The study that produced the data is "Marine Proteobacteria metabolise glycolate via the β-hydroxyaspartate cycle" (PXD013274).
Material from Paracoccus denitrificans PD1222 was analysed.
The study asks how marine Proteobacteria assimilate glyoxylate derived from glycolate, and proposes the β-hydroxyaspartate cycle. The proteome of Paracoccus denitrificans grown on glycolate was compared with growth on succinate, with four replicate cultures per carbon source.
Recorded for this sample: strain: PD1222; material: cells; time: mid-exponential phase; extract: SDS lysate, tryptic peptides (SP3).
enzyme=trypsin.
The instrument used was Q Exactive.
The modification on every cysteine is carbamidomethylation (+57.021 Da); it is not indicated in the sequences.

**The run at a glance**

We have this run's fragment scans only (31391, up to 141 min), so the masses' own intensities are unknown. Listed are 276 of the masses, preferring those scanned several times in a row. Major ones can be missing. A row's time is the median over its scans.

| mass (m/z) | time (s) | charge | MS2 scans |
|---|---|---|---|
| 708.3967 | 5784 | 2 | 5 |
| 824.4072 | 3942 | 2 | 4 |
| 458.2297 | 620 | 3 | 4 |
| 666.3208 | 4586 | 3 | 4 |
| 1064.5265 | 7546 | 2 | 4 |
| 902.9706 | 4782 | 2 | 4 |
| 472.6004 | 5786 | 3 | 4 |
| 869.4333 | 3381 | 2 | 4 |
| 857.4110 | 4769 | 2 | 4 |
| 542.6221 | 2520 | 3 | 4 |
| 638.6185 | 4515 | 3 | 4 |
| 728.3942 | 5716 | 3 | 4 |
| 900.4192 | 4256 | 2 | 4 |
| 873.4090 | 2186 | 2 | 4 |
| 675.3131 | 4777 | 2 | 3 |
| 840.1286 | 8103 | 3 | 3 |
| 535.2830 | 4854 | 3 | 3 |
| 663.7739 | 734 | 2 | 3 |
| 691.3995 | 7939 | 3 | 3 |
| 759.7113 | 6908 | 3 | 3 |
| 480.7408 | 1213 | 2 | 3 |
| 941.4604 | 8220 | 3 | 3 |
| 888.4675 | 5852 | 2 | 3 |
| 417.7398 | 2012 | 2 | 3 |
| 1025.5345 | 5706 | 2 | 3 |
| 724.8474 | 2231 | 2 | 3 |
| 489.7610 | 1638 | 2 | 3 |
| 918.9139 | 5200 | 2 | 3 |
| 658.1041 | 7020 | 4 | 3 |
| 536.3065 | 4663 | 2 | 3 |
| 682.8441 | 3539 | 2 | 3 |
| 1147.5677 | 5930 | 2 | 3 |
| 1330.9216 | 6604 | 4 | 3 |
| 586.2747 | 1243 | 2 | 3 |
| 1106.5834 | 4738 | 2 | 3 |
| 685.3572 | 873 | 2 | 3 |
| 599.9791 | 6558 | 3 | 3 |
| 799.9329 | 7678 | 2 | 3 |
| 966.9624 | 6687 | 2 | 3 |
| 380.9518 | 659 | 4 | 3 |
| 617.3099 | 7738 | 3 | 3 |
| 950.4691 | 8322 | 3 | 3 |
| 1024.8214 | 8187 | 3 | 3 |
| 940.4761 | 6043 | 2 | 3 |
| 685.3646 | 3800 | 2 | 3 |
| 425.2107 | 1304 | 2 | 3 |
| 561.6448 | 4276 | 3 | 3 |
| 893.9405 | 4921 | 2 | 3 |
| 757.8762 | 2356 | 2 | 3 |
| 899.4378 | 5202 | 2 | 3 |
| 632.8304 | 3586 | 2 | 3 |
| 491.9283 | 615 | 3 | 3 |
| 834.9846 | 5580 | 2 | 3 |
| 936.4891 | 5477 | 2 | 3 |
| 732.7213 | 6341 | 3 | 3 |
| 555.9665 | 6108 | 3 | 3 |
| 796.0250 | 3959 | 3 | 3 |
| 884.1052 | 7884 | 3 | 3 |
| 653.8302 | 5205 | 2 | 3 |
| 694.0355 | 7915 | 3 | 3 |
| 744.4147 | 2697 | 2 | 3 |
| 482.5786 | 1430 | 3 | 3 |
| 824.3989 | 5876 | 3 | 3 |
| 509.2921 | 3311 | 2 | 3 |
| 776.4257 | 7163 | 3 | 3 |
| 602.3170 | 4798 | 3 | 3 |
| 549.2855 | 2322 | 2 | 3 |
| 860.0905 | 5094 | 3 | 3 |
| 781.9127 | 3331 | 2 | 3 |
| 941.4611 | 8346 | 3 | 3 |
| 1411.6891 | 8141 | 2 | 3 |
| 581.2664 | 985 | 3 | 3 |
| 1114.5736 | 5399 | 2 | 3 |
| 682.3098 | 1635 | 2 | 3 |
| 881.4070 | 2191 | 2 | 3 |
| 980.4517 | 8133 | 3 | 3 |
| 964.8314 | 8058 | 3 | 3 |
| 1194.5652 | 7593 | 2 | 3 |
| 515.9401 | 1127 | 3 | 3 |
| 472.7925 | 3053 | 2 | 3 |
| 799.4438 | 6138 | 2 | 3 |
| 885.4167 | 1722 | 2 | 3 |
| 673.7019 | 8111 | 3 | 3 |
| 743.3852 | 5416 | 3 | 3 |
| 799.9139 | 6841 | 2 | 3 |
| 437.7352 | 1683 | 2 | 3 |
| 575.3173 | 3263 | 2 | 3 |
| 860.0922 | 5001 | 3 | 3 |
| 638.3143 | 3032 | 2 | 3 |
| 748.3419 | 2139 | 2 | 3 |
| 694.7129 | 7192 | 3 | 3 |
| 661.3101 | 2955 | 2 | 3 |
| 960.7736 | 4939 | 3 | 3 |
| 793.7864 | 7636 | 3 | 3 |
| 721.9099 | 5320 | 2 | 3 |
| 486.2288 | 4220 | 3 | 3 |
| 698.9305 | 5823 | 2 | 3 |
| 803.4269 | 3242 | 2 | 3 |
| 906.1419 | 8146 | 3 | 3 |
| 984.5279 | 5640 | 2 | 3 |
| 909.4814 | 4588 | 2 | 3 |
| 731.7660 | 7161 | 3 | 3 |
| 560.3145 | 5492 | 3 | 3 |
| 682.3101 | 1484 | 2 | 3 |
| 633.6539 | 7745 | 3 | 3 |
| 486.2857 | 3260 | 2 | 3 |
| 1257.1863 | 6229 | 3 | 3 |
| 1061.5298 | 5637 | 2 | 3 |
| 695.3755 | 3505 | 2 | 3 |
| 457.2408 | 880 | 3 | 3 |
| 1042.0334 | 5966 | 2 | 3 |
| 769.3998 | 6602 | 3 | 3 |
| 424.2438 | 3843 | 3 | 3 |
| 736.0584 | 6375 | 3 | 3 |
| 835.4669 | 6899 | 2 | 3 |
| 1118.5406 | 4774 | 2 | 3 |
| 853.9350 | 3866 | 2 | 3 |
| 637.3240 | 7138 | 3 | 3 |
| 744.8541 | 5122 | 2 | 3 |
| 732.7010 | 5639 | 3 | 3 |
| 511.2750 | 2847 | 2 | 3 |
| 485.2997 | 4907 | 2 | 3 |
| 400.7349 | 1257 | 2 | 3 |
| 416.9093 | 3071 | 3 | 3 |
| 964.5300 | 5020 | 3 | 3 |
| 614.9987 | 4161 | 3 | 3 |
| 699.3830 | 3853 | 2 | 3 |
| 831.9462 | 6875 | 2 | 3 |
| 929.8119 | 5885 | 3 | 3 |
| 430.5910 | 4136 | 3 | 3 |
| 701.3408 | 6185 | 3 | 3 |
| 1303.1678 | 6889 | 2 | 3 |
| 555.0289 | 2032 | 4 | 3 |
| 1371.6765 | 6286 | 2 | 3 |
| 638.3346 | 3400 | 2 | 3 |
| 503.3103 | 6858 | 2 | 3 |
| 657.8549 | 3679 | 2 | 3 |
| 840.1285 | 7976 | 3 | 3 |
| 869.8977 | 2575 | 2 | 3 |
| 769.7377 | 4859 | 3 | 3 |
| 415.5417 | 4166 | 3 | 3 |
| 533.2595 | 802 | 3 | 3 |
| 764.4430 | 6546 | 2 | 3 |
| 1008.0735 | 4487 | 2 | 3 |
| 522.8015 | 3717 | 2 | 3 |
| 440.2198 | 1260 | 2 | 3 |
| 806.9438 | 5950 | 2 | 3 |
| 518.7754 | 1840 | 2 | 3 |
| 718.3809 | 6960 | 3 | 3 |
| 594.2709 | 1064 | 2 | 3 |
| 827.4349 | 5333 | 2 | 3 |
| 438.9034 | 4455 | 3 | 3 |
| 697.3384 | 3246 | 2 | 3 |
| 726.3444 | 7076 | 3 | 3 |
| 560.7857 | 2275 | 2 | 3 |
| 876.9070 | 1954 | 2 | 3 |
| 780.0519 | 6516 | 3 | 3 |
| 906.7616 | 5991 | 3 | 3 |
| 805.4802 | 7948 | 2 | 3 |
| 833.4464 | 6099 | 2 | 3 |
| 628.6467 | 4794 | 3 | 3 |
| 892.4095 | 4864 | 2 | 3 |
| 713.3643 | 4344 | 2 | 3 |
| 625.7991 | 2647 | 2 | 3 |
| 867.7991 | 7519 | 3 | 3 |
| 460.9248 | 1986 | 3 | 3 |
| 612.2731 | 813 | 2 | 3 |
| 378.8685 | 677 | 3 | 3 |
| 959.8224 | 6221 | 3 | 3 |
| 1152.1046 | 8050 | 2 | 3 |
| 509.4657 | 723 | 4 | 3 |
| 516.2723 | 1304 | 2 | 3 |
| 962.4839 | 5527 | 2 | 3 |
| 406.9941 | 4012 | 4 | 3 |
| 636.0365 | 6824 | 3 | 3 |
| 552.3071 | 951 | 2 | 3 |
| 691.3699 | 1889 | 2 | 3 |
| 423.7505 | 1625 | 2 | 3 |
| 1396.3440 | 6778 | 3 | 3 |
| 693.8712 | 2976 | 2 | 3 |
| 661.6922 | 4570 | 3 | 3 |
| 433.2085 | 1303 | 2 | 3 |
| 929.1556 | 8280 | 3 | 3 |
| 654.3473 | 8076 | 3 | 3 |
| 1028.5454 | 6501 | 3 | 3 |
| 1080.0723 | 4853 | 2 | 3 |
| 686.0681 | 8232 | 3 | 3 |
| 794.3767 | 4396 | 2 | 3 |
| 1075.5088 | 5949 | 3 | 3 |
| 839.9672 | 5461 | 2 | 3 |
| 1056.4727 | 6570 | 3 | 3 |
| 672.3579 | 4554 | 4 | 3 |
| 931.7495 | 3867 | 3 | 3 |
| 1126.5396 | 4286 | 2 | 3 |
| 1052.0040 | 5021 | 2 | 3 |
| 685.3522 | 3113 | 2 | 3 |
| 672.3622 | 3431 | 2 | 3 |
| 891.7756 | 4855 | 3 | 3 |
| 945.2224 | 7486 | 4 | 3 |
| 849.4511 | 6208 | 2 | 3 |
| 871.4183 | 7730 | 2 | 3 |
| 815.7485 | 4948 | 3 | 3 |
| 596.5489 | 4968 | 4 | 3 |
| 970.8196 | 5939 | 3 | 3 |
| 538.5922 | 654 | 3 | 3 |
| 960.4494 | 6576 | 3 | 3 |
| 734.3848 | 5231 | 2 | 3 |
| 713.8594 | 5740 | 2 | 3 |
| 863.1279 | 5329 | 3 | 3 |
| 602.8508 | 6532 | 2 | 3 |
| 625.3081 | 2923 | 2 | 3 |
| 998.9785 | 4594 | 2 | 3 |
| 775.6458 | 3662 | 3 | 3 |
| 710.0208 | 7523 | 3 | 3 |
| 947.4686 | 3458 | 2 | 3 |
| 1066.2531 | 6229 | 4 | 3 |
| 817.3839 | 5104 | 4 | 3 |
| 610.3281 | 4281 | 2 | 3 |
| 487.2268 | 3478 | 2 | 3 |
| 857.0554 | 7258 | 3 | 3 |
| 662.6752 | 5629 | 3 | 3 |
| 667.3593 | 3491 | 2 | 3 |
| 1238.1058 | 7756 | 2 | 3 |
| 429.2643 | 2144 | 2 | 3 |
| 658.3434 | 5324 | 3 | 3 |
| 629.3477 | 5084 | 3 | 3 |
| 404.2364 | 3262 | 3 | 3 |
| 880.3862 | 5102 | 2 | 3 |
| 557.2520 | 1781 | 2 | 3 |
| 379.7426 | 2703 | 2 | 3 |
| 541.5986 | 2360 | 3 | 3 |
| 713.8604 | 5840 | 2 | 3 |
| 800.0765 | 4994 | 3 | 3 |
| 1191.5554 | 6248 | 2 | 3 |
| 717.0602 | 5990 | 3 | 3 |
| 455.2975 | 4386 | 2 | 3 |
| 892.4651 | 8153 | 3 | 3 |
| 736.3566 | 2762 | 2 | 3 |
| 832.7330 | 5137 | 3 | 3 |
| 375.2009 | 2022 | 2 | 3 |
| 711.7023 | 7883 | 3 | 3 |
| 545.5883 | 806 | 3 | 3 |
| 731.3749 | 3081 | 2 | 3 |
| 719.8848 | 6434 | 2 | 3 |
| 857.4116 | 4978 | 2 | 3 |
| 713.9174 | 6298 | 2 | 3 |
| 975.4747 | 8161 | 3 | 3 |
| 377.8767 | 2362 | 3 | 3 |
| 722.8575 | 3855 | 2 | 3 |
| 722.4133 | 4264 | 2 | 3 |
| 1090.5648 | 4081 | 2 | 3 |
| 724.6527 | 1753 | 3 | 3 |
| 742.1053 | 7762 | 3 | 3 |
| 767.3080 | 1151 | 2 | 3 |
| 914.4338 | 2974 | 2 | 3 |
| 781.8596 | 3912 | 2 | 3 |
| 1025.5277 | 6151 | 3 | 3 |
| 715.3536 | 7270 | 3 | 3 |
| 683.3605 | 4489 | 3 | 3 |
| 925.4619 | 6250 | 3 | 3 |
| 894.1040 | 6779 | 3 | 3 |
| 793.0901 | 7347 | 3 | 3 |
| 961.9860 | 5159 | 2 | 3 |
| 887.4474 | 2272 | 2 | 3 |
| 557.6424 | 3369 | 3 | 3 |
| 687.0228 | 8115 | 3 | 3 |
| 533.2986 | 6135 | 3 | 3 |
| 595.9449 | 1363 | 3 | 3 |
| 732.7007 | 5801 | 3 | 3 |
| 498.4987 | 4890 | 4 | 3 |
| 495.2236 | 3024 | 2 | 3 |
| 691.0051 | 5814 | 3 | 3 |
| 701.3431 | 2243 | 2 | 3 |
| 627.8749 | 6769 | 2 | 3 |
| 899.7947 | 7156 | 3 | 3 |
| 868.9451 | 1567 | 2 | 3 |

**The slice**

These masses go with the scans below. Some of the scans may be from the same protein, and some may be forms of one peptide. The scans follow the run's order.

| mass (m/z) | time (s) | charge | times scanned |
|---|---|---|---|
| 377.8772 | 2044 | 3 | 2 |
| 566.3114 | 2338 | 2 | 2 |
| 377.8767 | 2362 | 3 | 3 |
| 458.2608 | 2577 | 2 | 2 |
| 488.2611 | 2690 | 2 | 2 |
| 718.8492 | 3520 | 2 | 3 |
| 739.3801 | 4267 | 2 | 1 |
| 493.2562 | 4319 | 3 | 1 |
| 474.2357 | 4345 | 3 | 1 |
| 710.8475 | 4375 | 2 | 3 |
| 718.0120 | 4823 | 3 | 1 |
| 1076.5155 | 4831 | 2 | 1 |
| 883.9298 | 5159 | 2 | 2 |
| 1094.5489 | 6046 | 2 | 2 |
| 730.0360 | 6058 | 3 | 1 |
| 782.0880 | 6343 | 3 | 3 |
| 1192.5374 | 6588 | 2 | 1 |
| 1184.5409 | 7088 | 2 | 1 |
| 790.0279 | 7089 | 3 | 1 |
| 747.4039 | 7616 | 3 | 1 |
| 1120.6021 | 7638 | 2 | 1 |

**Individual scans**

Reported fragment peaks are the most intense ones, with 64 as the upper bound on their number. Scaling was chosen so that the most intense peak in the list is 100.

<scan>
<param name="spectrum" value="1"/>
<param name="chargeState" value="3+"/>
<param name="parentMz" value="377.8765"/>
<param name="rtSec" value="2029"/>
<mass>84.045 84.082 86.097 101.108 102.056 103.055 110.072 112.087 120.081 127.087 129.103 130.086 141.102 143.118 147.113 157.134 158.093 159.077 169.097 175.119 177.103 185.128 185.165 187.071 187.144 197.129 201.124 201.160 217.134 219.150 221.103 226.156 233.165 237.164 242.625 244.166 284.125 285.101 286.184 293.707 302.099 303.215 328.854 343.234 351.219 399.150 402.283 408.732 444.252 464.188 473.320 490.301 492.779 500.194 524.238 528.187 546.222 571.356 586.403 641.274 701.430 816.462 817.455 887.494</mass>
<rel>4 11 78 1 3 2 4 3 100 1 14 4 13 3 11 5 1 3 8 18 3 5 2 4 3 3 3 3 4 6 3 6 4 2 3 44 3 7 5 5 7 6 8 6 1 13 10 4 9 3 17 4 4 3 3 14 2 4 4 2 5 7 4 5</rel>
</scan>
Match: FPADDIAVKR
Confidence: confident
Other contenders: none
Protein: Periplasmic binding protein (Pden_1362, A1B1R9)
Annotation:
120.081 → F immonium
86.097 → L/I immonium
175.119 → y_1
473.320 → y_4
399.150 → int PADD
141.102 → int PA-CO
84.082 → K-NH3 immonium
402.283 → y_3
444.252 → y_8(2+)
169.097 → int PA
328.854 → y_9(3+)
816.462 → y_7
302.099 → int ADD
303.215 → y_2
887.494 → y_8
157.134 → int IA-CO
185.128 → int IA
293.707 → y_5(2+)
701.430 → y_6
286.184 → y_2-NH3
586.403 → y_5
187.071 → int AD
217.134 → a_2
492.779 → y_9(2+)
408.732 → y_7(2+)
284.125 → int PAD
159.077 → int AD-CO
112.087 → R-NH3 immonium
546.222 → b_5
237.164 → y_4(2+)
351.219 → y_6(2+)
101.108 → K immonium
158.093 → y_1-NH3
Further peaks fit a co-eluting peptide: M[Oxidation]HGGEIFVPK [z=3] - y_1 147.113, y_2 244.166, b_2 285.101, y_3 343.234, y_4 490.301, b_5 528.187, b_6 641.274

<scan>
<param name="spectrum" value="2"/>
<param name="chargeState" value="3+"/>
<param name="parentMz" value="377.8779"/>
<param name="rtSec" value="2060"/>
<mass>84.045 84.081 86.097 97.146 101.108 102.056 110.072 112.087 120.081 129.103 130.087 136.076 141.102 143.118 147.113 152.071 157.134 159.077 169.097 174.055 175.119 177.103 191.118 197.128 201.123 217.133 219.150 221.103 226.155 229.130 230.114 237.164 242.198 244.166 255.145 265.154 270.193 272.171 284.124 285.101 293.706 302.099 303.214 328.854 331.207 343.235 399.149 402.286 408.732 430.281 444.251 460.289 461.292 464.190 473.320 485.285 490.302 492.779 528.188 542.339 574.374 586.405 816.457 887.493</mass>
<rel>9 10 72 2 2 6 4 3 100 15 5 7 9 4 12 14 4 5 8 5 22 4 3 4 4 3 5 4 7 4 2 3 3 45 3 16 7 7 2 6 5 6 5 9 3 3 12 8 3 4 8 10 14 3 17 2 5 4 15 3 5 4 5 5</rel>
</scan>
Same precursor as scan 1. Recurring here: scan 1's y_5, y_5(2+), y_7, y_7(2+), y_8, y_8(2+), y_9(2+) and y_9(3+).
Match: FPADDIAVKR
Confidence: confident
Other contenders: none
Protein: Periplasmic binding protein (Pden_1362, A1B1R9)
Annotation:
120.081 → F immonium
86.097 → L/I immonium
175.119 → y_1
473.320 → y_4
399.149 → int PADD
84.081 → K-NH3 immonium
328.854 → y_9(3+)
141.102 → int PA-CO
402.286 → y_3
444.251 → y_8(2+)
169.097 → int PA
302.099 → int ADD
303.214 → y_2
887.493 → y_8
293.706 → y_5(2+)
816.457 → y_7
492.779 → y_9(2+)
586.405 → y_5
217.133 → a_2
408.732 → y_7(2+)
237.164 → y_4(2+)
112.087 → R-NH3 immonium
101.108 → K immonium
284.124 → int PAD

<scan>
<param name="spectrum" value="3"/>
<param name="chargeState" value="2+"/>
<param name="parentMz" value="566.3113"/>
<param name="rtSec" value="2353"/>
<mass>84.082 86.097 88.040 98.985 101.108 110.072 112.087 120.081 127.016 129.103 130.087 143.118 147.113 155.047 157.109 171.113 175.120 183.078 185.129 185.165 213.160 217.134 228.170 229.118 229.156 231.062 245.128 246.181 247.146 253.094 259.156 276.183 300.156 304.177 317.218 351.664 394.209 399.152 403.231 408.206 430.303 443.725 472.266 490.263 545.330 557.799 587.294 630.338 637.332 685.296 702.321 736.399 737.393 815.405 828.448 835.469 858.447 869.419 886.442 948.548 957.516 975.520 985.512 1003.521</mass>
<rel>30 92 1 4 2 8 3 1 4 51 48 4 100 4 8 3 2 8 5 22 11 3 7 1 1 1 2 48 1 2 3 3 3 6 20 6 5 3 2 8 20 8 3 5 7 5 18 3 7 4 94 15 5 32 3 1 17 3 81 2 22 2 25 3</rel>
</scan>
Match: RFPADDIAVK
Confidence: confident
Other contenders: none
Protein: Periplasmic binding protein (Pden_1362, A1B1R9)
Annotation:
147.113 → y_1
702.321 → b_6
86.097 → L/I immonium
886.442 → b_8
129.103 → y_1-H2O
130.087 → y_1-NH3
246.181 → y_2
815.405 → b_7
84.082 → K-NH3 immonium
985.512 → b_9
957.516 → a_9
317.218 → y_3
430.303 → y_4
587.294 → b_5
858.447 → a_8
408.206 → b_7(2+)
443.725 → b_8(2+)
545.330 → y_5
228.170 → y_2-H2O
304.177 → b_2
351.664 → b_6(2+)
185.129 → int IA
557.799 → parent-NH3(2+)
143.118 → int AV-CO
685.296 → b_6-NH3
828.448 → y_8
472.266 → b_4
869.419 → b_8-NH3
112.087 → R-NH3 immonium
276.183 → a_2
300.156 → int DIA
171.113 → int AV
399.152 → int PADD
217.134 → int FP-CO
101.108 → K immonium
975.520 → y_9
245.128 → int FP
229.156 → y_2-NH3
120.081 → F immonium
229.118 → int DI
88.040 → D immonium
231.062 → int DD

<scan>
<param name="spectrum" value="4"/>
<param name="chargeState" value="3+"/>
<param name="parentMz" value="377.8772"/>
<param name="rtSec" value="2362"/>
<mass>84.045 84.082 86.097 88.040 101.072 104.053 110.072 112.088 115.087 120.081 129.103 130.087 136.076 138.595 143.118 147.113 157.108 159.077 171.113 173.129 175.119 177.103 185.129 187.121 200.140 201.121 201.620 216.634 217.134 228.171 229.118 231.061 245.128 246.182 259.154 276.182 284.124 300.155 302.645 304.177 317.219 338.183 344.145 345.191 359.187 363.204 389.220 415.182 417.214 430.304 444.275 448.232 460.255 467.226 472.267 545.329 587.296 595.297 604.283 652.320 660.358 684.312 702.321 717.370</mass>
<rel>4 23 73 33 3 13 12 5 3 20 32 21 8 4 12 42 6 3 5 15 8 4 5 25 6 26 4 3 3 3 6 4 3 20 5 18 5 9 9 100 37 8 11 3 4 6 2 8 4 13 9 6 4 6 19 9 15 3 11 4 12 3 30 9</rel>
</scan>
Same neutral mass as scan 3, at another charge and at about the same time. Recurring here: that scan's b_4, b_5, b_6, y_1, y_2, y_3, y_4 and y_5.
Match: RFPADDIAVK
Confidence: confident
Other contenders: none
Protein: Periplasmic binding protein (Pden_1362, A1B1R9)
Annotation:
304.177 → b_2
86.097 → L/I immonium
147.113 → y_1
317.219 → y_3
88.040 → D immonium
129.103 → y_1-H2O
702.321 → b_6
201.121 → b_3(2+)
84.082 → K-NH3 immonium
130.087 → y_1-NH3
120.081 → F immonium
246.182 → y_2
472.267 → b_4
276.182 → a_2
587.296 → b_5
430.304 → y_4
143.118 → int AV-CO
660.358 → y_6
344.145 → int DDI
444.275 → a_4
300.155 → int DIA
545.329 → y_5
415.182 → int ADDI
229.118 → int DI
171.113 → int AV
284.124 → int PAD
185.129 → int IA
112.088 → R-NH3 immonium
231.061 → int DD
217.134 → int FP-CO
245.128 → int FP
684.312 → b_6-H2O
228.171 → y_2-H2O

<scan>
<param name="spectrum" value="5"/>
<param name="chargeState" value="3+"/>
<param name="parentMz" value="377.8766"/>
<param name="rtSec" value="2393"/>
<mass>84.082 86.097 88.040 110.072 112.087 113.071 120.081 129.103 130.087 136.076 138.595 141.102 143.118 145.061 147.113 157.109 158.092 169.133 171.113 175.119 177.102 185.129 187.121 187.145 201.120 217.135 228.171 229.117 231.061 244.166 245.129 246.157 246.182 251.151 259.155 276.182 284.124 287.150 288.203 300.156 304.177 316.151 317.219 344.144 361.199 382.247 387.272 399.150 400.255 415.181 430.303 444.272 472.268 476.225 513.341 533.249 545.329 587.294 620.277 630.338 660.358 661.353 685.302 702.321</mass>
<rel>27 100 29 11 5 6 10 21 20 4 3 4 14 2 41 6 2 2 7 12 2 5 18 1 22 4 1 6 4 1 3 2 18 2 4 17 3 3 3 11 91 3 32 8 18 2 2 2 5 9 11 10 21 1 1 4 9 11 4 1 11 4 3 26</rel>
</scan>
Same neutral mass as scan 3, in a different charge state. The peaks in common include scan 3's b_4, b_5, b_6, y_1, y_2, y_3, y_4 and y_5.
Match: RFPADDIAVK
Confidence: confident
Other contenders: none
Protein: Periplasmic binding protein (Pden_1362, A1B1R9)
Annotation:
86.097 → L/I immonium
304.177 → b_2
147.113 → y_1
317.219 → y_3
88.040 → D immonium
84.082 → K-NH3 immonium
702.321 → b_6
201.120 → b_3(2+)
472.268 → b_4
129.103 → y_1-H2O
130.087 → y_1-NH3
246.182 → y_2
276.182 → a_2
143.118 → int AV-CO
660.358 → y_6
587.294 → b_5
430.303 → y_4
300.156 → int DIA
444.272 → a_4
120.081 → F immonium
415.181 → int ADDI
545.329 → y_5
344.144 → int DDI
171.113 → int AV
229.117 → int DI
112.087 → R-NH3 immonium
185.129 → int IA
231.061 → int DD
217.135 → int FP-CO
287.150 → b_2-NH3
245.129 → int FP
685.302 → b_6-NH3
284.124 → int PAD
399.150 → int PADD
228.171 → y_2-H2O

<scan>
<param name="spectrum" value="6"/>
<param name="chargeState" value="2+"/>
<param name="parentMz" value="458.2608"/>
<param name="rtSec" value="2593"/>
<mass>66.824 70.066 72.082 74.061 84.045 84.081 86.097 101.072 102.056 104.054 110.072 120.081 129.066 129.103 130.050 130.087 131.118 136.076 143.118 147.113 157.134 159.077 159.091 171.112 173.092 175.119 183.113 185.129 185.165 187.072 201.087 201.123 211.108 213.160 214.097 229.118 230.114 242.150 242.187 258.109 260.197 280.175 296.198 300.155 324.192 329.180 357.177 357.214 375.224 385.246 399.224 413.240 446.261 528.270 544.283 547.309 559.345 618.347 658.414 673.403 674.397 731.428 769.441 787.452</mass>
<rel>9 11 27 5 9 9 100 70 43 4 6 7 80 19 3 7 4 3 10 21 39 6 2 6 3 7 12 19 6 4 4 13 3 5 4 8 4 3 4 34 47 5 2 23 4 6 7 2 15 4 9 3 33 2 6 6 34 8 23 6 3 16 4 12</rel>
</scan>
Match: GAEVIADLK
Confidence: confident
Other contenders: none
Protein: Periplasmic binding protein (Pden_1362, A1B1R9)
Annotation:
86.097 → L/I immonium
129.066 → b_2
101.072 → a_2
260.197 → y_2
102.056 → E immonium
157.134 → int IA-CO
559.345 → y_5
258.109 → b_3
446.261 → y_4
72.082 → V immonium
658.414 → y_6
300.155 → int AEV
147.113 → y_1
129.103 → y_1-H2O
185.129 → int IA
375.224 → y_3
201.123 → int EV-CO
787.452 → y_7
84.081 → K-NH3 immonium
399.224 → int VIAD
84.045 → E-H2O immonium
229.118 → int EV
357.177 → b_4
130.087 → y_1-NH3
185.165 → int VI-CO
329.180 → a_4
159.077 → int AD-CO
280.175 → y_5(2+)
213.160 → int VI
187.072 → int AD
242.187 → y_2-H2O
769.441 → y_7-H2O
230.114 → a_3
201.087 → int AE
413.240 → int AEVI
211.108 → int EV-H2O
173.092 → int AE-CO
357.214 → y_3-H2O

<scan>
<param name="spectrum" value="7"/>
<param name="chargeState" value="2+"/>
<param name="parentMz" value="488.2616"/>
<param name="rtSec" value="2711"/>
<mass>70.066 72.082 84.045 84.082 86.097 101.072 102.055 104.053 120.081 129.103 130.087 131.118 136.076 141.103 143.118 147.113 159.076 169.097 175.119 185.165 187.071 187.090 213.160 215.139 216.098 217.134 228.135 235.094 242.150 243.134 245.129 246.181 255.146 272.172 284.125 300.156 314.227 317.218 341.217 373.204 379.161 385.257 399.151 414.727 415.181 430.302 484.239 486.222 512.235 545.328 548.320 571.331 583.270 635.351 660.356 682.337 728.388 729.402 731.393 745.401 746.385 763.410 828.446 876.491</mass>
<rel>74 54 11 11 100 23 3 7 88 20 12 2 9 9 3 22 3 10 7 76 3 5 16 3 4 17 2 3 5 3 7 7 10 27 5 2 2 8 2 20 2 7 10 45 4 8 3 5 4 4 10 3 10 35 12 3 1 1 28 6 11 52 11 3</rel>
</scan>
Relative to scan 1, this peptide measures about 156.10 Da lighter. Moved by the same mass: that scan's y_2 to 147.113 (y_1 here), y_3 to 246.181 (y_2 here), y_4 to 317.218 (y_3 here), y_5 to 430.302 (y_4 here), y_6 to 545.328 (y_5 here).
Match: FPADDIAVK
Confidence: confident
Other contenders: none
Protein: Periplasmic binding protein (Pden_1362, A1B1R9)
Annotation:
86.097 → L/I immonium
120.081 → F immonium
70.066 → P immonium
72.082 → V immonium
414.727 → y_8(2+)
731.393 → y_7
147.113 → y_1
129.103 → y_1-H2O
217.134 → a_2
660.356 → y_6
130.087 → y_1-NH3
828.446 → y_8
84.082 → K-NH3 immonium
169.097 → int PA
399.151 → int PADD
583.270 → int PADDIA
141.103 → int PA-CO
430.302 → y_4
317.218 → y_3
246.181 → y_2
245.129 → b_2
284.125 → int PAD
512.235 → int PADDI
545.328 → y_5
415.181 → int ADDI
159.076 → int AD-CO
187.071 → int AD
300.156 → int DIA
Further peaks fit a co-eluting peptide: VIQSYLPR [z=2] - y_1 175.119, b_2 213.160, y_2 272.172, b_3 341.217, y_3 385.257, y_4 548.320, y_5 635.351, y_6 763.410, y_7 876.491

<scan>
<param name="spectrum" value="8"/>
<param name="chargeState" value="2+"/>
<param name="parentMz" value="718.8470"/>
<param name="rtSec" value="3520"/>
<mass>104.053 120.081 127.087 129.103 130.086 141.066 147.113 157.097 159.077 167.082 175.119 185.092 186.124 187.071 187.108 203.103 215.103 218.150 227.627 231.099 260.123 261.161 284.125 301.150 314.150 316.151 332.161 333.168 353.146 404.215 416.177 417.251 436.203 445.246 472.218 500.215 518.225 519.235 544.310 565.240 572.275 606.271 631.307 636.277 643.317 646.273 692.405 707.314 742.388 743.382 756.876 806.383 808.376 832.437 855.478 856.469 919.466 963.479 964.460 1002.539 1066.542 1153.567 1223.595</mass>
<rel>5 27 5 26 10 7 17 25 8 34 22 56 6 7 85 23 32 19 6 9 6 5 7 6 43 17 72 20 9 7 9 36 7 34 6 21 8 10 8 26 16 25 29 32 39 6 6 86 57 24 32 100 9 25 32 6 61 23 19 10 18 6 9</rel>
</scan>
Match: ADPSFIVAAEM[Oxidation]NR
Confidence: confident
Other contenders: none
Protein: Periplasmic binding protein (Pden_1362, A1B1R9)
Annotation:
806.383 → y_7
707.314 → y_6
332.161 → int PSF
919.466 → y_8
742.388 → y_7-CH4SO
314.150 → int PSF-H2O
643.317 → y_6-CH4SO
445.246 → int PSFI
636.277 → y_5
631.307 → b_6
120.081 → F immonium
565.240 → y_4
175.119 → y_1
500.215 → b_5-H2O
1066.542 → y_9
572.275 → y_5-CH4SO
1002.539 → y_9-CH4SO
353.146 → b_4-H2O
544.310 → int PSFIV
518.225 → b_5
159.077 → a_2
187.071 → b_2
284.125 → b_3
1153.567 → y_10
104.053 → M immonium

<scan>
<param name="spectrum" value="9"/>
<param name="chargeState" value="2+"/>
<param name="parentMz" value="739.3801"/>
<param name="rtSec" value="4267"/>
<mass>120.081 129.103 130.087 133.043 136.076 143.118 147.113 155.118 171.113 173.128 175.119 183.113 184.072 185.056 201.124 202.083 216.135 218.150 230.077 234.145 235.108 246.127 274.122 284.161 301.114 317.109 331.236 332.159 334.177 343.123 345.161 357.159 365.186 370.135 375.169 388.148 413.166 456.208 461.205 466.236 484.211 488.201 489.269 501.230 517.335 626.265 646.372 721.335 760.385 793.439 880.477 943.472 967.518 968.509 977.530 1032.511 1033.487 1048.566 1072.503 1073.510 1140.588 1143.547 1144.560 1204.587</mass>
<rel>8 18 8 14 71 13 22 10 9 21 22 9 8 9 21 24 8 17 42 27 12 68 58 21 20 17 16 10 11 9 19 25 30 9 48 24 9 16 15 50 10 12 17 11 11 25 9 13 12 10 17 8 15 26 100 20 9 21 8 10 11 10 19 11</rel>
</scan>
Match: LSDNAPSFESVLAK
Confidence: confident
Other contenders: none
Protein: Periplasmic binding protein (Pden_1362, A1B1R9)
Annotation:
977.530 → y_9
388.148 → int SDNA
147.113 → y_1
201.124 → b_2
1048.566 → y_10
173.128 → a_2
301.114 → int DNA
129.103 → y_1-H2O
317.109 → int SDN
880.477 → y_8
218.150 → y_2
489.269 → y_9(2+)
331.236 → y_3
461.205 → int PSFE
501.230 → b_5
517.335 → y_5
793.439 → y_7
332.159 → int PSF
183.113 → b_2-H2O
413.166 → b_4-NH3
646.372 → y_6
120.081 → F immonium
130.087 → y_1-NH3

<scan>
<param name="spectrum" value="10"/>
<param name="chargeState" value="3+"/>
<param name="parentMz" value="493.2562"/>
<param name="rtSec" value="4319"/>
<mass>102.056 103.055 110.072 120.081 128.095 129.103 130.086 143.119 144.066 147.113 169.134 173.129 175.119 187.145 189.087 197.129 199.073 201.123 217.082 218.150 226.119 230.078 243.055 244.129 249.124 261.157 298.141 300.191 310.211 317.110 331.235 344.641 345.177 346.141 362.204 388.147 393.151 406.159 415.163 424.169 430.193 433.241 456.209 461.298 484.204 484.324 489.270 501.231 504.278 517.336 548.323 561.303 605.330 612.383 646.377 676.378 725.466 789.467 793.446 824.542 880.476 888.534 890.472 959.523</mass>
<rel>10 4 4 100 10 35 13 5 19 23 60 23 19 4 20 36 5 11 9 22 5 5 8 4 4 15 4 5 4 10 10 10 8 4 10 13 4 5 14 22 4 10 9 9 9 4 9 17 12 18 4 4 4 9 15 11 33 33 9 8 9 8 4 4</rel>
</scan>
The same neutral mass as scan 9, at another charge. Recurring here: scan 9's y_1, y_2, y_3, y_5, y_6, y_7, y_8 and y_9(2+).
Match: LSDNAPSFESVLAK
Confidence: confident
Other contenders: none
Protein: Periplasmic binding protein (Pden_1362, A1B1R9)
Annotation:
120.081 → F immonium
129.103 → y_1-H2O
147.113 → y_1
173.129 → a_2
218.150 → y_2
517.336 → y_5
501.231 → b_5
646.377 → y_6
388.147 → int SDNA
130.086 → y_1-NH3
201.123 → b_2
331.235 → y_3
317.110 → int SDN
102.056 → E immonium
484.204 → b_5-NH3
793.446 → y_7
489.270 → y_9(2+)
880.476 → y_8
300.191 → int SVL
430.193 → b_4
959.523 → y_9-H2O
298.141 → b_3-H2O

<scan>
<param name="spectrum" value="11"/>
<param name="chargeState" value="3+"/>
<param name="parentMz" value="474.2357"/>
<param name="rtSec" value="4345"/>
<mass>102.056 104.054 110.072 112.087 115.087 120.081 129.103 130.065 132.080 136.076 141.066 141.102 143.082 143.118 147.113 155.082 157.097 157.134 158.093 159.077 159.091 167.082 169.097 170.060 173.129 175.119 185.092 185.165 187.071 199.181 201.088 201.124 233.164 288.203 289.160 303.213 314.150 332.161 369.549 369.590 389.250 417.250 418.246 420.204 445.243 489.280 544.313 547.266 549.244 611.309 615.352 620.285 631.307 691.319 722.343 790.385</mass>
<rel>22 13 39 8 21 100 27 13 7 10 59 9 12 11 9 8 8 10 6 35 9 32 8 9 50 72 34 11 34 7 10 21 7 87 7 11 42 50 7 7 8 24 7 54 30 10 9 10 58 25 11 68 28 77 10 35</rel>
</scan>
Compared with scan 8, the neutral mass is about 15.99 Da lighter. Shared peaks include that scan's b_2, b_6 and y_1. Shifted by that mass: scan 8's y_4 to 549.244, y_5 to 620.285, y_6 to 691.319, y_7 to 790.385.
Match: ADPSFIVAAEMNR
Confidence: confident
Other contenders: none
Protein: Periplasmic binding protein (Pden_1362, A1B1R9)
Annotation:
120.081 → F immonium
691.319 → y_6
175.119 → y_1
620.285 → y_5
549.244 → y_4
420.204 → y_3
332.161 → int PSF
314.150 → int PSF-H2O
159.077 → a_2
790.385 → y_7
185.092 → int PS
187.071 → b_2
167.082 → int PS-H2O
445.243 → int PSFI
631.307 → b_6
102.056 → E immonium
115.087 → int AA-CO
104.054 → M immonium
143.082 → int AA
615.352 → int PSFIVA
201.088 → int AE
544.313 → int PSFIV
157.097 → int PS-CO
112.087 → R-NH3 immonium
289.160 → y_2
158.093 → y_1-NH3

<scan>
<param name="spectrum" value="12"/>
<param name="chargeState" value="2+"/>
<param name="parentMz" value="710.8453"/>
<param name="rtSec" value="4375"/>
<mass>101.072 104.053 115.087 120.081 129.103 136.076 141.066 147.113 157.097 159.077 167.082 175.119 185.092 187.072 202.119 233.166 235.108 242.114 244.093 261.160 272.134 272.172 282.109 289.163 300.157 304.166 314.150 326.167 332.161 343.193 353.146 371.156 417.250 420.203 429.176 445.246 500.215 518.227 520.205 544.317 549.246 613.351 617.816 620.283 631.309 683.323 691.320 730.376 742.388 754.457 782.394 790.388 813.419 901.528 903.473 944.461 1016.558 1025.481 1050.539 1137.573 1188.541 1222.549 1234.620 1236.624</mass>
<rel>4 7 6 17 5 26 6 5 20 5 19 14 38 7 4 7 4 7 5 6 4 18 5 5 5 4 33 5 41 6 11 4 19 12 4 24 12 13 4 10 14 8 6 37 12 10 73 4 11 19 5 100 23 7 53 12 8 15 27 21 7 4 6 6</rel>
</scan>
The same neutral mass as scan 11, in a different charge state and at about the same time. Recurring here: scan 11's b_6, y_1, y_2, y_3, y_4, y_5, y_6 and y_7.
Match: ADPSFIVAAEMNR
Confidence: confident
Other contenders: none
Protein: Periplasmic binding protein (Pden_1362, A1B1R9)
Annotation:
790.388 → y_7
691.320 → y_6
903.473 → y_8
332.161 → int PSF
185.092 → int PS
620.283 → y_5
314.150 → int PSF-H2O
1050.539 → y_9
445.246 → int PSFI
1137.573 → y_10
157.097 → int PS-CO
167.082 → int PS-H2O
120.081 → F immonium
175.119 → y_1
549.246 → y_4
518.227 → b_5
500.215 → b_5-H2O
631.309 → b_6
420.203 → y_3
353.146 → b_4-H2O
544.317 → int PSFIV
187.072 → b_2
233.166 → int FI-CO
104.053 → M immonium
1234.620 → y_11
261.160 → int FI
617.816 → y_11(2+)
289.163 → y_2
159.077 → a_2
730.376 → b_7
235.108 → int SF
272.134 → y_2-NH3
371.156 → b_4

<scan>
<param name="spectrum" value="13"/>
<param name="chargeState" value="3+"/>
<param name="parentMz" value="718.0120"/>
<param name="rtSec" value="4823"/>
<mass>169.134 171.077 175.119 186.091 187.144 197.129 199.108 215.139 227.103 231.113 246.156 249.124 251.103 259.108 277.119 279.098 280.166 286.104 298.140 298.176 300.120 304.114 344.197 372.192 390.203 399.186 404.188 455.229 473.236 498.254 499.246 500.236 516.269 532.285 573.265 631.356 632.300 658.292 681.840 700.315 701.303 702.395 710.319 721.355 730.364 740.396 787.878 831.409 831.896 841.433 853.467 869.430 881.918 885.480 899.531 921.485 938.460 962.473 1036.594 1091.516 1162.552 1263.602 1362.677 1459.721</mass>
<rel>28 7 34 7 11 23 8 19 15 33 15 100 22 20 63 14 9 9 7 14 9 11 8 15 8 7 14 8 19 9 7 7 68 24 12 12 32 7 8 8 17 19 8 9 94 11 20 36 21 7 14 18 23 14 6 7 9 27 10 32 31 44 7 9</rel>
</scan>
Match: EFLTSDPVTAEMEAVKNDR
Confidence: confident
Other contenders: none
Protein: Periplasmic binding protein (Pden_1362, A1B1R9)
Annotation:
249.124 → a_2
730.364 → y_13(2+)
277.119 → b_2
1263.602 → y_11
175.119 → y_1
1091.516 → y_9
632.300 → y_11(2+)
1162.552 → y_10
169.134 → int PV-CO
962.473 → y_8
532.285 → y_4
881.918 → y_16(2+)
197.129 → int PV
259.108 → b_2-H2O
787.878 → y_14(2+)
215.139 → int LT
473.236 → b_4-H2O
702.395 → y_6
372.192 → b_3-H2O
298.176 → int PVT
404.188 → y_3
573.265 → y_10-NH3(2+)
631.356 → y_5
187.144 → int LT-CO
304.114 → int TSD
498.254 → int PVTAE
721.355 → y_13-H2O(2+)
280.166 → int PVT-H2O
286.104 → int TSD-H2O
1459.721 → y_13
938.460 → y_17(2+)
300.120 → int SDP
390.203 → b_3
681.840 → y_12(2+)
1362.677 → y_12
399.186 → int SDPV

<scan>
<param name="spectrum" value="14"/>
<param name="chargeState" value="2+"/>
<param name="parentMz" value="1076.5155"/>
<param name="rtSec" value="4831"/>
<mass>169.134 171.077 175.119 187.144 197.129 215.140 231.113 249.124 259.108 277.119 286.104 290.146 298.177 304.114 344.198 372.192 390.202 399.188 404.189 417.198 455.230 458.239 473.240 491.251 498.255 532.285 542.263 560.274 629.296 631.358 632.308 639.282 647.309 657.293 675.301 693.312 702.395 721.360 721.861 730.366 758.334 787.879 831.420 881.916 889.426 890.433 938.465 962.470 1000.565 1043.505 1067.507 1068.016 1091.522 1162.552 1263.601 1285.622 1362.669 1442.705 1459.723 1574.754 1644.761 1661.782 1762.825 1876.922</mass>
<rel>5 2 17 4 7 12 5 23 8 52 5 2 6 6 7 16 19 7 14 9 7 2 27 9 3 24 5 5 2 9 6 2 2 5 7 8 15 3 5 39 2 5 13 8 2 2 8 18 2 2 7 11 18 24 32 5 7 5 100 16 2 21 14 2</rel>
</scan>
Same neutral mass as scan 13, in a different charge state and at about the same time. Shared peaks include scan 13's y_11, y_11(2+), y_12, y_13, y_13(2+), y_14(2+), y_16(2+) and y_17(2+).
Match: EFLTSDPVTAEMEAVKNDR
Confidence: confident
Other contenders: none
Protein: Periplasmic binding protein (Pden_1362, A1B1R9)
Annotation:
1459.723 → y_13
277.119 → b_2
730.366 → y_13(2+)
1263.601 → y_11
473.240 → b_4-H2O
1162.552 → y_10
532.285 → y_4
249.124 → a_2
1661.782 → y_15
390.202 → b_3
1091.522 → y_9
962.470 → y_8
175.119 → y_1
372.192 → b_3-H2O
1574.754 → y_14
702.395 → y_6
1762.825 → y_16
404.189 → y_3
215.140 → int LT
1068.016 → parent-H2O(2+) isotope
417.198 → int LTSD
491.251 → b_4
631.358 → y_5
693.312 → b_6
881.916 → y_16(2+)
259.108 → b_2-H2O
938.465 → y_17(2+)
399.188 → int SDPV
1362.669 → y_12
1067.507 → parent-H2O(2+)
675.301 → b_6-H2O
197.129 → int PV
632.308 → y_11(2+)
304.114 → int TSD
298.177 → int PVT
787.879 → y_14(2+)
169.134 → int PV-CO
1442.705 → y_13-NH3
286.104 → int TSD-H2O
560.274 → b_5-H2O
721.861 → y_13-H2O(2+) isotope
187.144 → int LT-CO
721.360 → y_13-H2O(2+)
498.255 → int PVTAE
629.296 → int PVTAEM
290.146 → y_2
1043.505 → b_10-H2O
889.426 → b_8
1644.761 → y_15-NH3

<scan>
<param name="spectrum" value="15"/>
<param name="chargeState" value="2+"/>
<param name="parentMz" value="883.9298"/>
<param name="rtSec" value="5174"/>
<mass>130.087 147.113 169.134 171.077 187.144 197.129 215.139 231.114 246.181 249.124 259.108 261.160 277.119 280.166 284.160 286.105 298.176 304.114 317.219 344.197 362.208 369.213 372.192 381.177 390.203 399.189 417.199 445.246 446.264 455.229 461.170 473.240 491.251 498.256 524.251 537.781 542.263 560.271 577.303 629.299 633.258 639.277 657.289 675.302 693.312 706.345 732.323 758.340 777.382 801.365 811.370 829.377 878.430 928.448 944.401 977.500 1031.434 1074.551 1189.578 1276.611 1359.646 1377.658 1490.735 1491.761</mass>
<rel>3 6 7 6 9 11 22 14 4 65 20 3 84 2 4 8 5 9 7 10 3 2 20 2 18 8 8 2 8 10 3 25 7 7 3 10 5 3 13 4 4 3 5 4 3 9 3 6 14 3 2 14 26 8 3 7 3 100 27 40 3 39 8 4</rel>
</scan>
Relative to scan 13, this peptide measures about 385.17 Da lighter. Shared peaks include scan 13's b_2 and b_3. Shifted by that mass: scan 13's y_4 to 147.113 (y_1 here), y_5 to 246.181 (y_2 here), y_6 to 317.219 (y_3 here), y_8 to 577.303 (y_5 here), y_9 to 706.345 (y_6 here).
Match: EFLTSDPVTAEMEAVK
Confidence: confident
Other contenders: none
Protein: Periplasmic binding protein (Pden_1362, A1B1R9)
Annotation:
1074.551 → y_10
277.119 → b_2
249.124 → a_2
1276.611 → y_12
1377.658 → y_13
1189.578 → y_11
878.430 → y_8
473.240 → b_4-H2O
215.139 → int LT
372.192 → b_3-H2O
259.108 → b_2-H2O
390.203 → b_3
777.382 → y_7
577.303 → y_5
197.129 → int PV
537.781 → y_10(2+)
706.345 → y_6
187.144 → int LT-CO
304.114 → int TSD
446.264 → y_4
286.105 → int TSD-H2O
417.199 → int LTSD
399.189 → int SDPV
1490.735 → y_14
169.134 → int PV-CO
977.500 → y_9
498.256 → int PVTAE
491.251 → b_4
317.219 → y_3
147.113 → y_1
298.176 → int PVT
629.299 → int PVTAEM
246.181 → y_2
675.302 → b_6-H2O
261.160 → int FL
130.087 → y_1-NH3
362.208 → a_3
560.271 → b_5-H2O
461.170 → int AEME
693.312 → b_6
1359.646 → y_13-H2O
280.166 → int PVT-H2O
369.213 → int PVTA

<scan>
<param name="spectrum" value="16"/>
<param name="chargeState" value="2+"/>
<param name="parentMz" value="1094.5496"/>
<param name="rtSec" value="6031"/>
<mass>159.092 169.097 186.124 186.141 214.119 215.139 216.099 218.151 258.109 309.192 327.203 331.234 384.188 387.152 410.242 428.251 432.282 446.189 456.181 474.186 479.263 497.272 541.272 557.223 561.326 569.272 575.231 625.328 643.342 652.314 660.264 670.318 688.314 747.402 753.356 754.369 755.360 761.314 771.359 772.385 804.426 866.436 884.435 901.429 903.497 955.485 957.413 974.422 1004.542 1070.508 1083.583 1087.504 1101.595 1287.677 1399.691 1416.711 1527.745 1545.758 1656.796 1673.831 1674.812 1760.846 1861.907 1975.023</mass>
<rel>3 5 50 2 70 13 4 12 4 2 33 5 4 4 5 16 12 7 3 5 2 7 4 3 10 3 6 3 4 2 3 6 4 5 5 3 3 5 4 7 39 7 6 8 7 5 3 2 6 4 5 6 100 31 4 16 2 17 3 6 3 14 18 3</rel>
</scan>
Match: NVITSQEEWPTVGWETIAK
Confidence: confident
Other contenders: none
Protein: Periplasmic binding protein (Pden_1362, A1B1R9)
Annotation:
1101.595 → y_10
214.119 → b_2
186.124 → a_2
804.426 → y_7
327.203 → b_3
1287.677 → y_11
1861.907 → y_16
1545.758 → y_13
1416.711 → y_12
428.251 → b_4
1760.846 → y_15
215.139 → int IT
218.151 → y_2
432.282 → y_4
561.326 → y_5
901.429 → b_8
497.272 → b_5-H2O
903.497 → y_8
446.189 → int TSQE
772.385 → b_7
670.318 → int PTVGWE
1087.504 → b_9
1673.831 → y_14
1004.542 → y_9
747.402 → y_6
474.186 → int SQEE
410.242 → b_4-H2O
1083.583 → y_10-H2O
331.234 → y_3
387.152 → int QEE
216.099 → int SQ
1399.691 → y_12-NH3
258.109 → int QE
643.342 → b_6
1656.796 → y_14-NH3
159.092 → W immonium
754.369 → b_7-H2O
625.328 → b_6-H2O
755.360 → b_7-NH3
309.192 → b_3-H2O
1527.745 → y_13-H2O

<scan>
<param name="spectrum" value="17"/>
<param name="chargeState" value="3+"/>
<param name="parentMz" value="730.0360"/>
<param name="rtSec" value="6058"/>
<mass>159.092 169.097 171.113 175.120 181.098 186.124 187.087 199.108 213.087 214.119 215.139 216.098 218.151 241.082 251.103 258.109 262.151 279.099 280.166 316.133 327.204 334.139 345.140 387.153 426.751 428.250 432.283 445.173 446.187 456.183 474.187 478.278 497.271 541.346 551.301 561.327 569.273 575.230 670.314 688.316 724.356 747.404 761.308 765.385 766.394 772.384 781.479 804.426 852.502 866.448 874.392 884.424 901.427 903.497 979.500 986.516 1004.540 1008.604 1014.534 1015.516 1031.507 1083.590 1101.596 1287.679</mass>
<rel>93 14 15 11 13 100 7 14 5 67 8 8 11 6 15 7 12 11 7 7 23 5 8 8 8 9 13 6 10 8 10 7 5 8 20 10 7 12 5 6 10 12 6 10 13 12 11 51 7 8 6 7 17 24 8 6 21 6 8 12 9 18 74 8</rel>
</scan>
Same neutral mass as scan 16, in a different charge state and at about the same time. Shared peaks include that scan's y_4, y_5, y_6, y_7, y_8, y_9, y_10 and y_11.
Match: NVITSQEEWPTVGWETIAK
Confidence: confident
Other contenders: none
Protein: Periplasmic binding protein (Pden_1362, A1B1R9)
Annotation:
186.124 → a_2
159.092 → W immonium
1101.596 → y_10
214.119 → b_2
804.426 → y_7
903.497 → y_8
327.204 → b_3
1004.540 → y_9
551.301 → y_10(2+)
1083.590 → y_10-H2O
901.427 → b_8
171.113 → int PT-CO
199.108 → int PT
432.283 → y_4
181.098 → int PT-H2O
772.384 → b_7
747.404 → y_6
218.151 → y_2
446.187 → int TSQE
561.327 → y_5
474.187 → int SQEE
724.356 → parent-NH3(3+)
428.250 → b_4
215.139 → int IT
1287.679 → y_11
387.153 → int QEE
216.098 → int SQ
345.140 → int SQE
258.109 → int QE
445.173 → int EEW
497.271 → b_5-H2O

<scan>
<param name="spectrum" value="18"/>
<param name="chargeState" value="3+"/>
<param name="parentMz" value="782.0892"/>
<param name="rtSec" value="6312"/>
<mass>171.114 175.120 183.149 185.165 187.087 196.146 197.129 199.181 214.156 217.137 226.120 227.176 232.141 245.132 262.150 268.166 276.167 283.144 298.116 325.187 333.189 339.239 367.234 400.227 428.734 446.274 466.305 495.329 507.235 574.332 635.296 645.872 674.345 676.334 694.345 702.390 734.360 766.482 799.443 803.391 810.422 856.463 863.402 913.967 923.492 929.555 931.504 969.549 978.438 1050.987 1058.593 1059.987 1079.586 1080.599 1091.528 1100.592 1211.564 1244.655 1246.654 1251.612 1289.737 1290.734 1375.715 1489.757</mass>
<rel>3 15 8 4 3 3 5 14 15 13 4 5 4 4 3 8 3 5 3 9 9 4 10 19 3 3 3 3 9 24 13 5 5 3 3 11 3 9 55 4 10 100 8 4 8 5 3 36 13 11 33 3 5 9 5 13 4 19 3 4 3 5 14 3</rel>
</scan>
Match: KPGLVVTAYEWMIGPQGAIGTR
Confidence: confident
Other contenders: none
Protein: Periplasmic binding protein (Pden_1362, A1B1R9)
Annotation:
856.463 → y_9
799.443 → y_8
969.549 → y_10
1058.593 → b_10
574.332 → y_6
1244.655 → b_11
400.227 → y_8(2+)
175.120 → y_1
1375.715 → b_12
1100.592 → y_11
217.137 → int MI-CO
702.390 → y_7
367.234 → int PGLV
333.189 → y_3
766.482 → b_8
268.166 → int PGL
929.555 → b_9
226.120 → int PQ
245.132 → int MI
428.734 → y_9(2+)
446.274 → y_4
495.329 → b_5
466.305 → int PGLVV
171.114 → int GL
276.167 → y_2

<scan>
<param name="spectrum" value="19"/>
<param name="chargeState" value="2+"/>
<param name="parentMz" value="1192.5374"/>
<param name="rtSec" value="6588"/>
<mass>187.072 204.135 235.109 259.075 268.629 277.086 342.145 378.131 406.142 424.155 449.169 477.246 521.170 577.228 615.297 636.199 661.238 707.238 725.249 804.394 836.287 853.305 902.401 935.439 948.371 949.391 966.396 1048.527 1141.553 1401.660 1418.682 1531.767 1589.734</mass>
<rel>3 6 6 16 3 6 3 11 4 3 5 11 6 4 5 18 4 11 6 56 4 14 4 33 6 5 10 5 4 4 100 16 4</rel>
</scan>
Match: EM[Oxidation]FDDAQIPSWIMPTECIGK
Confidence: confident
Other contenders: none
Protein: Periplasmic binding protein (Pden_1362, A1B1R9)
Annotation:
1418.682 → y_12
804.394 → y_7
935.439 → y_8
636.199 → b_5-H2O
1531.767 → y_13
259.075 → b_2-H2O
853.305 → b_7
707.238 → b_6-H2O
477.246 → y_4
378.131 → int FDD
966.396 → b_8
277.086 → b_2
948.371 → b_8-H2O
725.249 → b_6
521.170 → b_4-H2O
204.135 → y_2
1048.527 → y_9
449.169 → int FDDA
615.297 → int PSWIM
406.142 → b_3-H2O
1401.660 → y_12-NH3
836.287 → b_7-NH3
424.155 → b_3
187.072 → int DA

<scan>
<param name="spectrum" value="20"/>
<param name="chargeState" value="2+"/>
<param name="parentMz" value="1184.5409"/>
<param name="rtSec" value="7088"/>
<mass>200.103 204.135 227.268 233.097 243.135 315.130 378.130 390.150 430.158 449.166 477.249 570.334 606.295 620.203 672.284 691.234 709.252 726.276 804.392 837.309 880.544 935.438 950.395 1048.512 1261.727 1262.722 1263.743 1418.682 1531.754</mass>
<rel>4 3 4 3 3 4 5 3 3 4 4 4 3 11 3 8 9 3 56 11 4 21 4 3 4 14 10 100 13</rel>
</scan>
Against scan 19, this peptide measures about 15.99 Da lighter. Recurring here: scan 19's y_2, y_4, y_7, y_8, y_9, y_12 and y_13. Shifted by that mass: scan 19's b_6 to 709.252, b_7 to 837.309, b_8 to 950.395.
Match: EMFDDAQIPSWIMPTECIGK
Confidence: fairly confident
Other contenders: none
Protein: Periplasmic binding protein (Pden_1362, A1B1R9)
Annotation:
1418.682 → y_12
804.392 → y_7
935.438 → y_8
1531.754 → y_13
837.309 → b_7
620.203 → b_5-H2O
709.252 → b_6
691.234 → b_6-H2O
378.130 → int FDD
950.395 → b_8
315.130 → int DAQ
449.166 → int FDDA
200.103 → int AQ
477.249 → y_4
1048.512 → y_9
606.295 → y_5
204.135 → y_2
390.150 → b_3-H2O
233.097 → a_2
430.158 → int DDAQ

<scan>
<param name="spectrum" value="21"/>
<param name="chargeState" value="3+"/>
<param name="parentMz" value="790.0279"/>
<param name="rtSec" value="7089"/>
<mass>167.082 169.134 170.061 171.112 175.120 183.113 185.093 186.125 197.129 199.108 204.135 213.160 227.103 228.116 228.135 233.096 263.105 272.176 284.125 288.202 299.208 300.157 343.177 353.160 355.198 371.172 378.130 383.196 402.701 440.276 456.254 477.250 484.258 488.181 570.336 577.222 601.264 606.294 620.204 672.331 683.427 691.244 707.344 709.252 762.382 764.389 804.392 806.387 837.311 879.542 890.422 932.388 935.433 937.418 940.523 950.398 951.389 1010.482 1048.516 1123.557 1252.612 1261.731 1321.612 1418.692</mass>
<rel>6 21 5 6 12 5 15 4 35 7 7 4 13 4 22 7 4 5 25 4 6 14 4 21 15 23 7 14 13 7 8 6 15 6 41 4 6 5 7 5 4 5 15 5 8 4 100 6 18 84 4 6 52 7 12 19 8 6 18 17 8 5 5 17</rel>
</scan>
Same neutral mass as scan 20, in a different charge state and at about the same time. Recurring here: that scan's b_8, y_2, y_4, y_5, y_7, y_8, y_9 and y_12.
Match: EMFDDAQIPSWIMPTECIGK
Confidence: confident
Other contenders: none
Protein: Periplasmic binding protein (Pden_1362, A1B1R9)
Annotation:
804.392 → y_7
935.433 → y_8
371.172 → int PSW
353.160 → int PSW-H2O
950.398 → b_8
1048.516 → y_9
837.311 → b_7
1418.692 → y_12
707.344 → y_6
484.258 → int IPSW
402.701 → y_7(2+)
233.096 → a_2
620.204 → b_5-H2O
204.135 → y_2
378.130 → int FDD
477.250 → y_4
601.264 → int PTECI
488.181 → int PTEC
932.388 → b_8-H2O
299.208 → y_3-H2O
606.294 → y_5
709.252 → b_6
691.244 → b_6-H2O
186.125 → y_2-H2O
Further peaks fit a co-eluting peptide: QFEGLDTVLTPEGVPVIPGVAAR [z=3] - y_1 175.120, y_6 570.336, y_9 879.542, b_8 890.422, y_13 1261.731

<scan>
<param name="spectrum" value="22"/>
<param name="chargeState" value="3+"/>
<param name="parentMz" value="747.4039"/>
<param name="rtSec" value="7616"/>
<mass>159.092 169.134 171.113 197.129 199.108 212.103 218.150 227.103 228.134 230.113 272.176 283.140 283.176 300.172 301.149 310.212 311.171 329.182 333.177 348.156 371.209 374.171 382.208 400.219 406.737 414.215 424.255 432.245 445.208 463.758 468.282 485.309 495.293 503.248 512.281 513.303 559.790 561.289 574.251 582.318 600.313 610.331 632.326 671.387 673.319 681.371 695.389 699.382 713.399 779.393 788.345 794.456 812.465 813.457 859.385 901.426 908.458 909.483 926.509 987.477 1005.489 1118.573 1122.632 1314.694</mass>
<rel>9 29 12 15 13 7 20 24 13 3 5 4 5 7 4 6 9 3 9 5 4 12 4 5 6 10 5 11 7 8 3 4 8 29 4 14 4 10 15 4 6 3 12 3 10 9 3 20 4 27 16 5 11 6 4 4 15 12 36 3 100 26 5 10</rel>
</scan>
Match: VAGTALWINPVLPEFAEVDAK
Confidence: confident
Other contenders: none
Protein: Periplasmic binding protein (Pden_1362, A1B1R9)
Annotation:
1005.489 → y_9
926.509 → b_9
503.248 → y_9(2+)
169.134 → int PV-CO
779.393 → y_7
1118.573 → y_10
227.103 → int PE
218.150 → y_2
699.382 → b_7
574.251 → int PEFAE
197.129 → int PV
513.303 → b_6
228.134 → b_3
199.108 → int PE-CO
909.483 → b_9-NH3
632.326 → y_6
374.171 → int PEF
171.113 → b_2
812.465 → b_8
432.245 → y_4
414.215 → int WIN
1314.694 → y_12
561.289 → y_5
673.319 → int PEFAEV
311.171 → b_4-H2O
159.092 → W immonium
681.371 → b_7-H2O
333.177 → y_3
495.293 → b_6-H2O
445.208 → int PEFA
212.103 → int NP
300.172 → int LW
600.313 → y_11-H2O(2+)
310.212 → int PVL
794.456 → b_8-H2O
1122.632 → b_11
272.176 → int LW-CO
400.219 → b_5
424.255 → int INPV
348.156 → int EFA
382.208 → b_5-H2O
301.149 → int AGTA
559.790 → y_10(2+)
485.309 → a_6
371.209 → int ALW
987.477 → y_9-H2O
329.182 → b_4
671.387 → a_7
230.113 → int AGT

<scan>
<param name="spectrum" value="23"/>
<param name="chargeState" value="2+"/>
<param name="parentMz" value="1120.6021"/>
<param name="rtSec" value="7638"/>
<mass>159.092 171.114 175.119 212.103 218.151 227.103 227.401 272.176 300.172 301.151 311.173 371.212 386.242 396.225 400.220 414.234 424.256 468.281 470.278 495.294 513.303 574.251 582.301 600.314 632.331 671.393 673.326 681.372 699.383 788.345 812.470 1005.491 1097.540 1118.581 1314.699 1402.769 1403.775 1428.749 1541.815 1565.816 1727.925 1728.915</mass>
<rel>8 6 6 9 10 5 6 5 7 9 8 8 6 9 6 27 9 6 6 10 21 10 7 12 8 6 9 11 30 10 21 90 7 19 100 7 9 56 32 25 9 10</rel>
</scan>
Same neutral mass as scan 22, at another charge and at about the same time. The peaks in common include scan 22's b_6, b_7, b_8, y_2, y_6, y_9, y_10 and y_12.
Match: VAGTALWINPVLPEFAEVDAK
Confidence: confident
Other contenders: none
Protein: Periplasmic binding protein (Pden_1362, A1B1R9)
Annotation:
1314.699 → y_12
1005.491 → y_9
1428.749 → y_13
1541.815 → y_14
699.383 → b_7
414.234 → y_4-H2O
513.303 → b_6
812.470 → b_8
1118.581 → y_10
600.314 → y_11-H2O(2+)
681.372 → b_7-H2O
495.294 → b_6-H2O
1728.915 → y_15 isotope
574.251 → int PEFAE
218.151 → y_2
301.151 → int AGTA
673.326 → int PEFAEV
212.103 → int NP
424.256 → int INPV
1727.925 → y_15
159.092 → W immonium
371.212 → int ALW
632.331 → y_6
311.173 → b_4-H2O
300.172 → int LW
400.220 → b_5
671.393 → a_7
171.114 → b_2
272.176 → int LW-CO
227.103 → int PE

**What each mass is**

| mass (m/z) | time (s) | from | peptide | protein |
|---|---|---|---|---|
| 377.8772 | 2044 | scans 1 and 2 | FPADDIAVKR | Periplasmic binding protein (A1B1R9) |
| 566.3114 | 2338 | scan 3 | RFPADDIAVK | Periplasmic binding protein (A1B1R9) |
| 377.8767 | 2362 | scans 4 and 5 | RFPADDIAVK | Periplasmic binding protein (A1B1R9) |
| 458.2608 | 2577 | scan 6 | GAEVIADLK | Periplasmic binding protein (A1B1R9) |
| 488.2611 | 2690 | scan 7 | FPADDIAVK | Periplasmic binding protein (A1B1R9) |
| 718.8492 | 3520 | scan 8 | ADPSFIVAAEM[Oxidation]NR | Periplasmic binding protein (A1B1R9) |
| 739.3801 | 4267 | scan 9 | LSDNAPSFESVLAK | Periplasmic binding protein (A1B1R9) |
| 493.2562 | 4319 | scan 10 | LSDNAPSFESVLAK | Periplasmic binding protein (A1B1R9) |
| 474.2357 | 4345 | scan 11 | ADPSFIVAAEMNR | Periplasmic binding protein (A1B1R9) |
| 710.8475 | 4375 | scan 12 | ADPSFIVAAEMNR | Periplasmic binding protein (A1B1R9) |
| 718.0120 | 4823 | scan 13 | EFLTSDPVTAEMEAVKNDR | Periplasmic binding protein (A1B1R9) |
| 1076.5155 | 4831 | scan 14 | EFLTSDPVTAEMEAVKNDR | Periplasmic binding protein (A1B1R9) |
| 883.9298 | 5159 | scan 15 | EFLTSDPVTAEMEAVK | Periplasmic binding protein (A1B1R9) |
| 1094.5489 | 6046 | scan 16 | NVITSQEEWPTVGWETIAK | Periplasmic binding protein (A1B1R9) |
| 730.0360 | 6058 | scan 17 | NVITSQEEWPTVGWETIAK | Periplasmic binding protein (A1B1R9) |
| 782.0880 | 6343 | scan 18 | KPGLVVTAYEWMIGPQGAIGTR | Periplasmic binding protein (A1B1R9) |
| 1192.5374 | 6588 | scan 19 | EM[Oxidation]FDDAQIPSWIMPTECIGK | Periplasmic binding protein (A1B1R9) |
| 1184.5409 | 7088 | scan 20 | EMFDDAQIPSWIMPTECIGK | Periplasmic binding protein (A1B1R9) |
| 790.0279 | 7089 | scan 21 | EMFDDAQIPSWIMPTECIGK | Periplasmic binding protein (A1B1R9) |
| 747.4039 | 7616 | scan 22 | VAGTALWINPVLPEFAEVDAK | Periplasmic binding protein (A1B1R9) |
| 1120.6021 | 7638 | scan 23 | VAGTALWINPVLPEFAEVDAK | Periplasmic binding protein (A1B1R9) |

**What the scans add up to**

- Scans 1, 2, 3, 4, 5, 6, 7, 8, 9, 10, 11, 12, 13, 14, 15, 16, 17, 18, 19, 20, 21, 22 and 23: 12 peptides of Periplasmic binding protein (Pden_1362, A1B1R9). These scans cover residues 64-84, 88-143, 179-187, 241-272 and 274-303 of its 335 residues.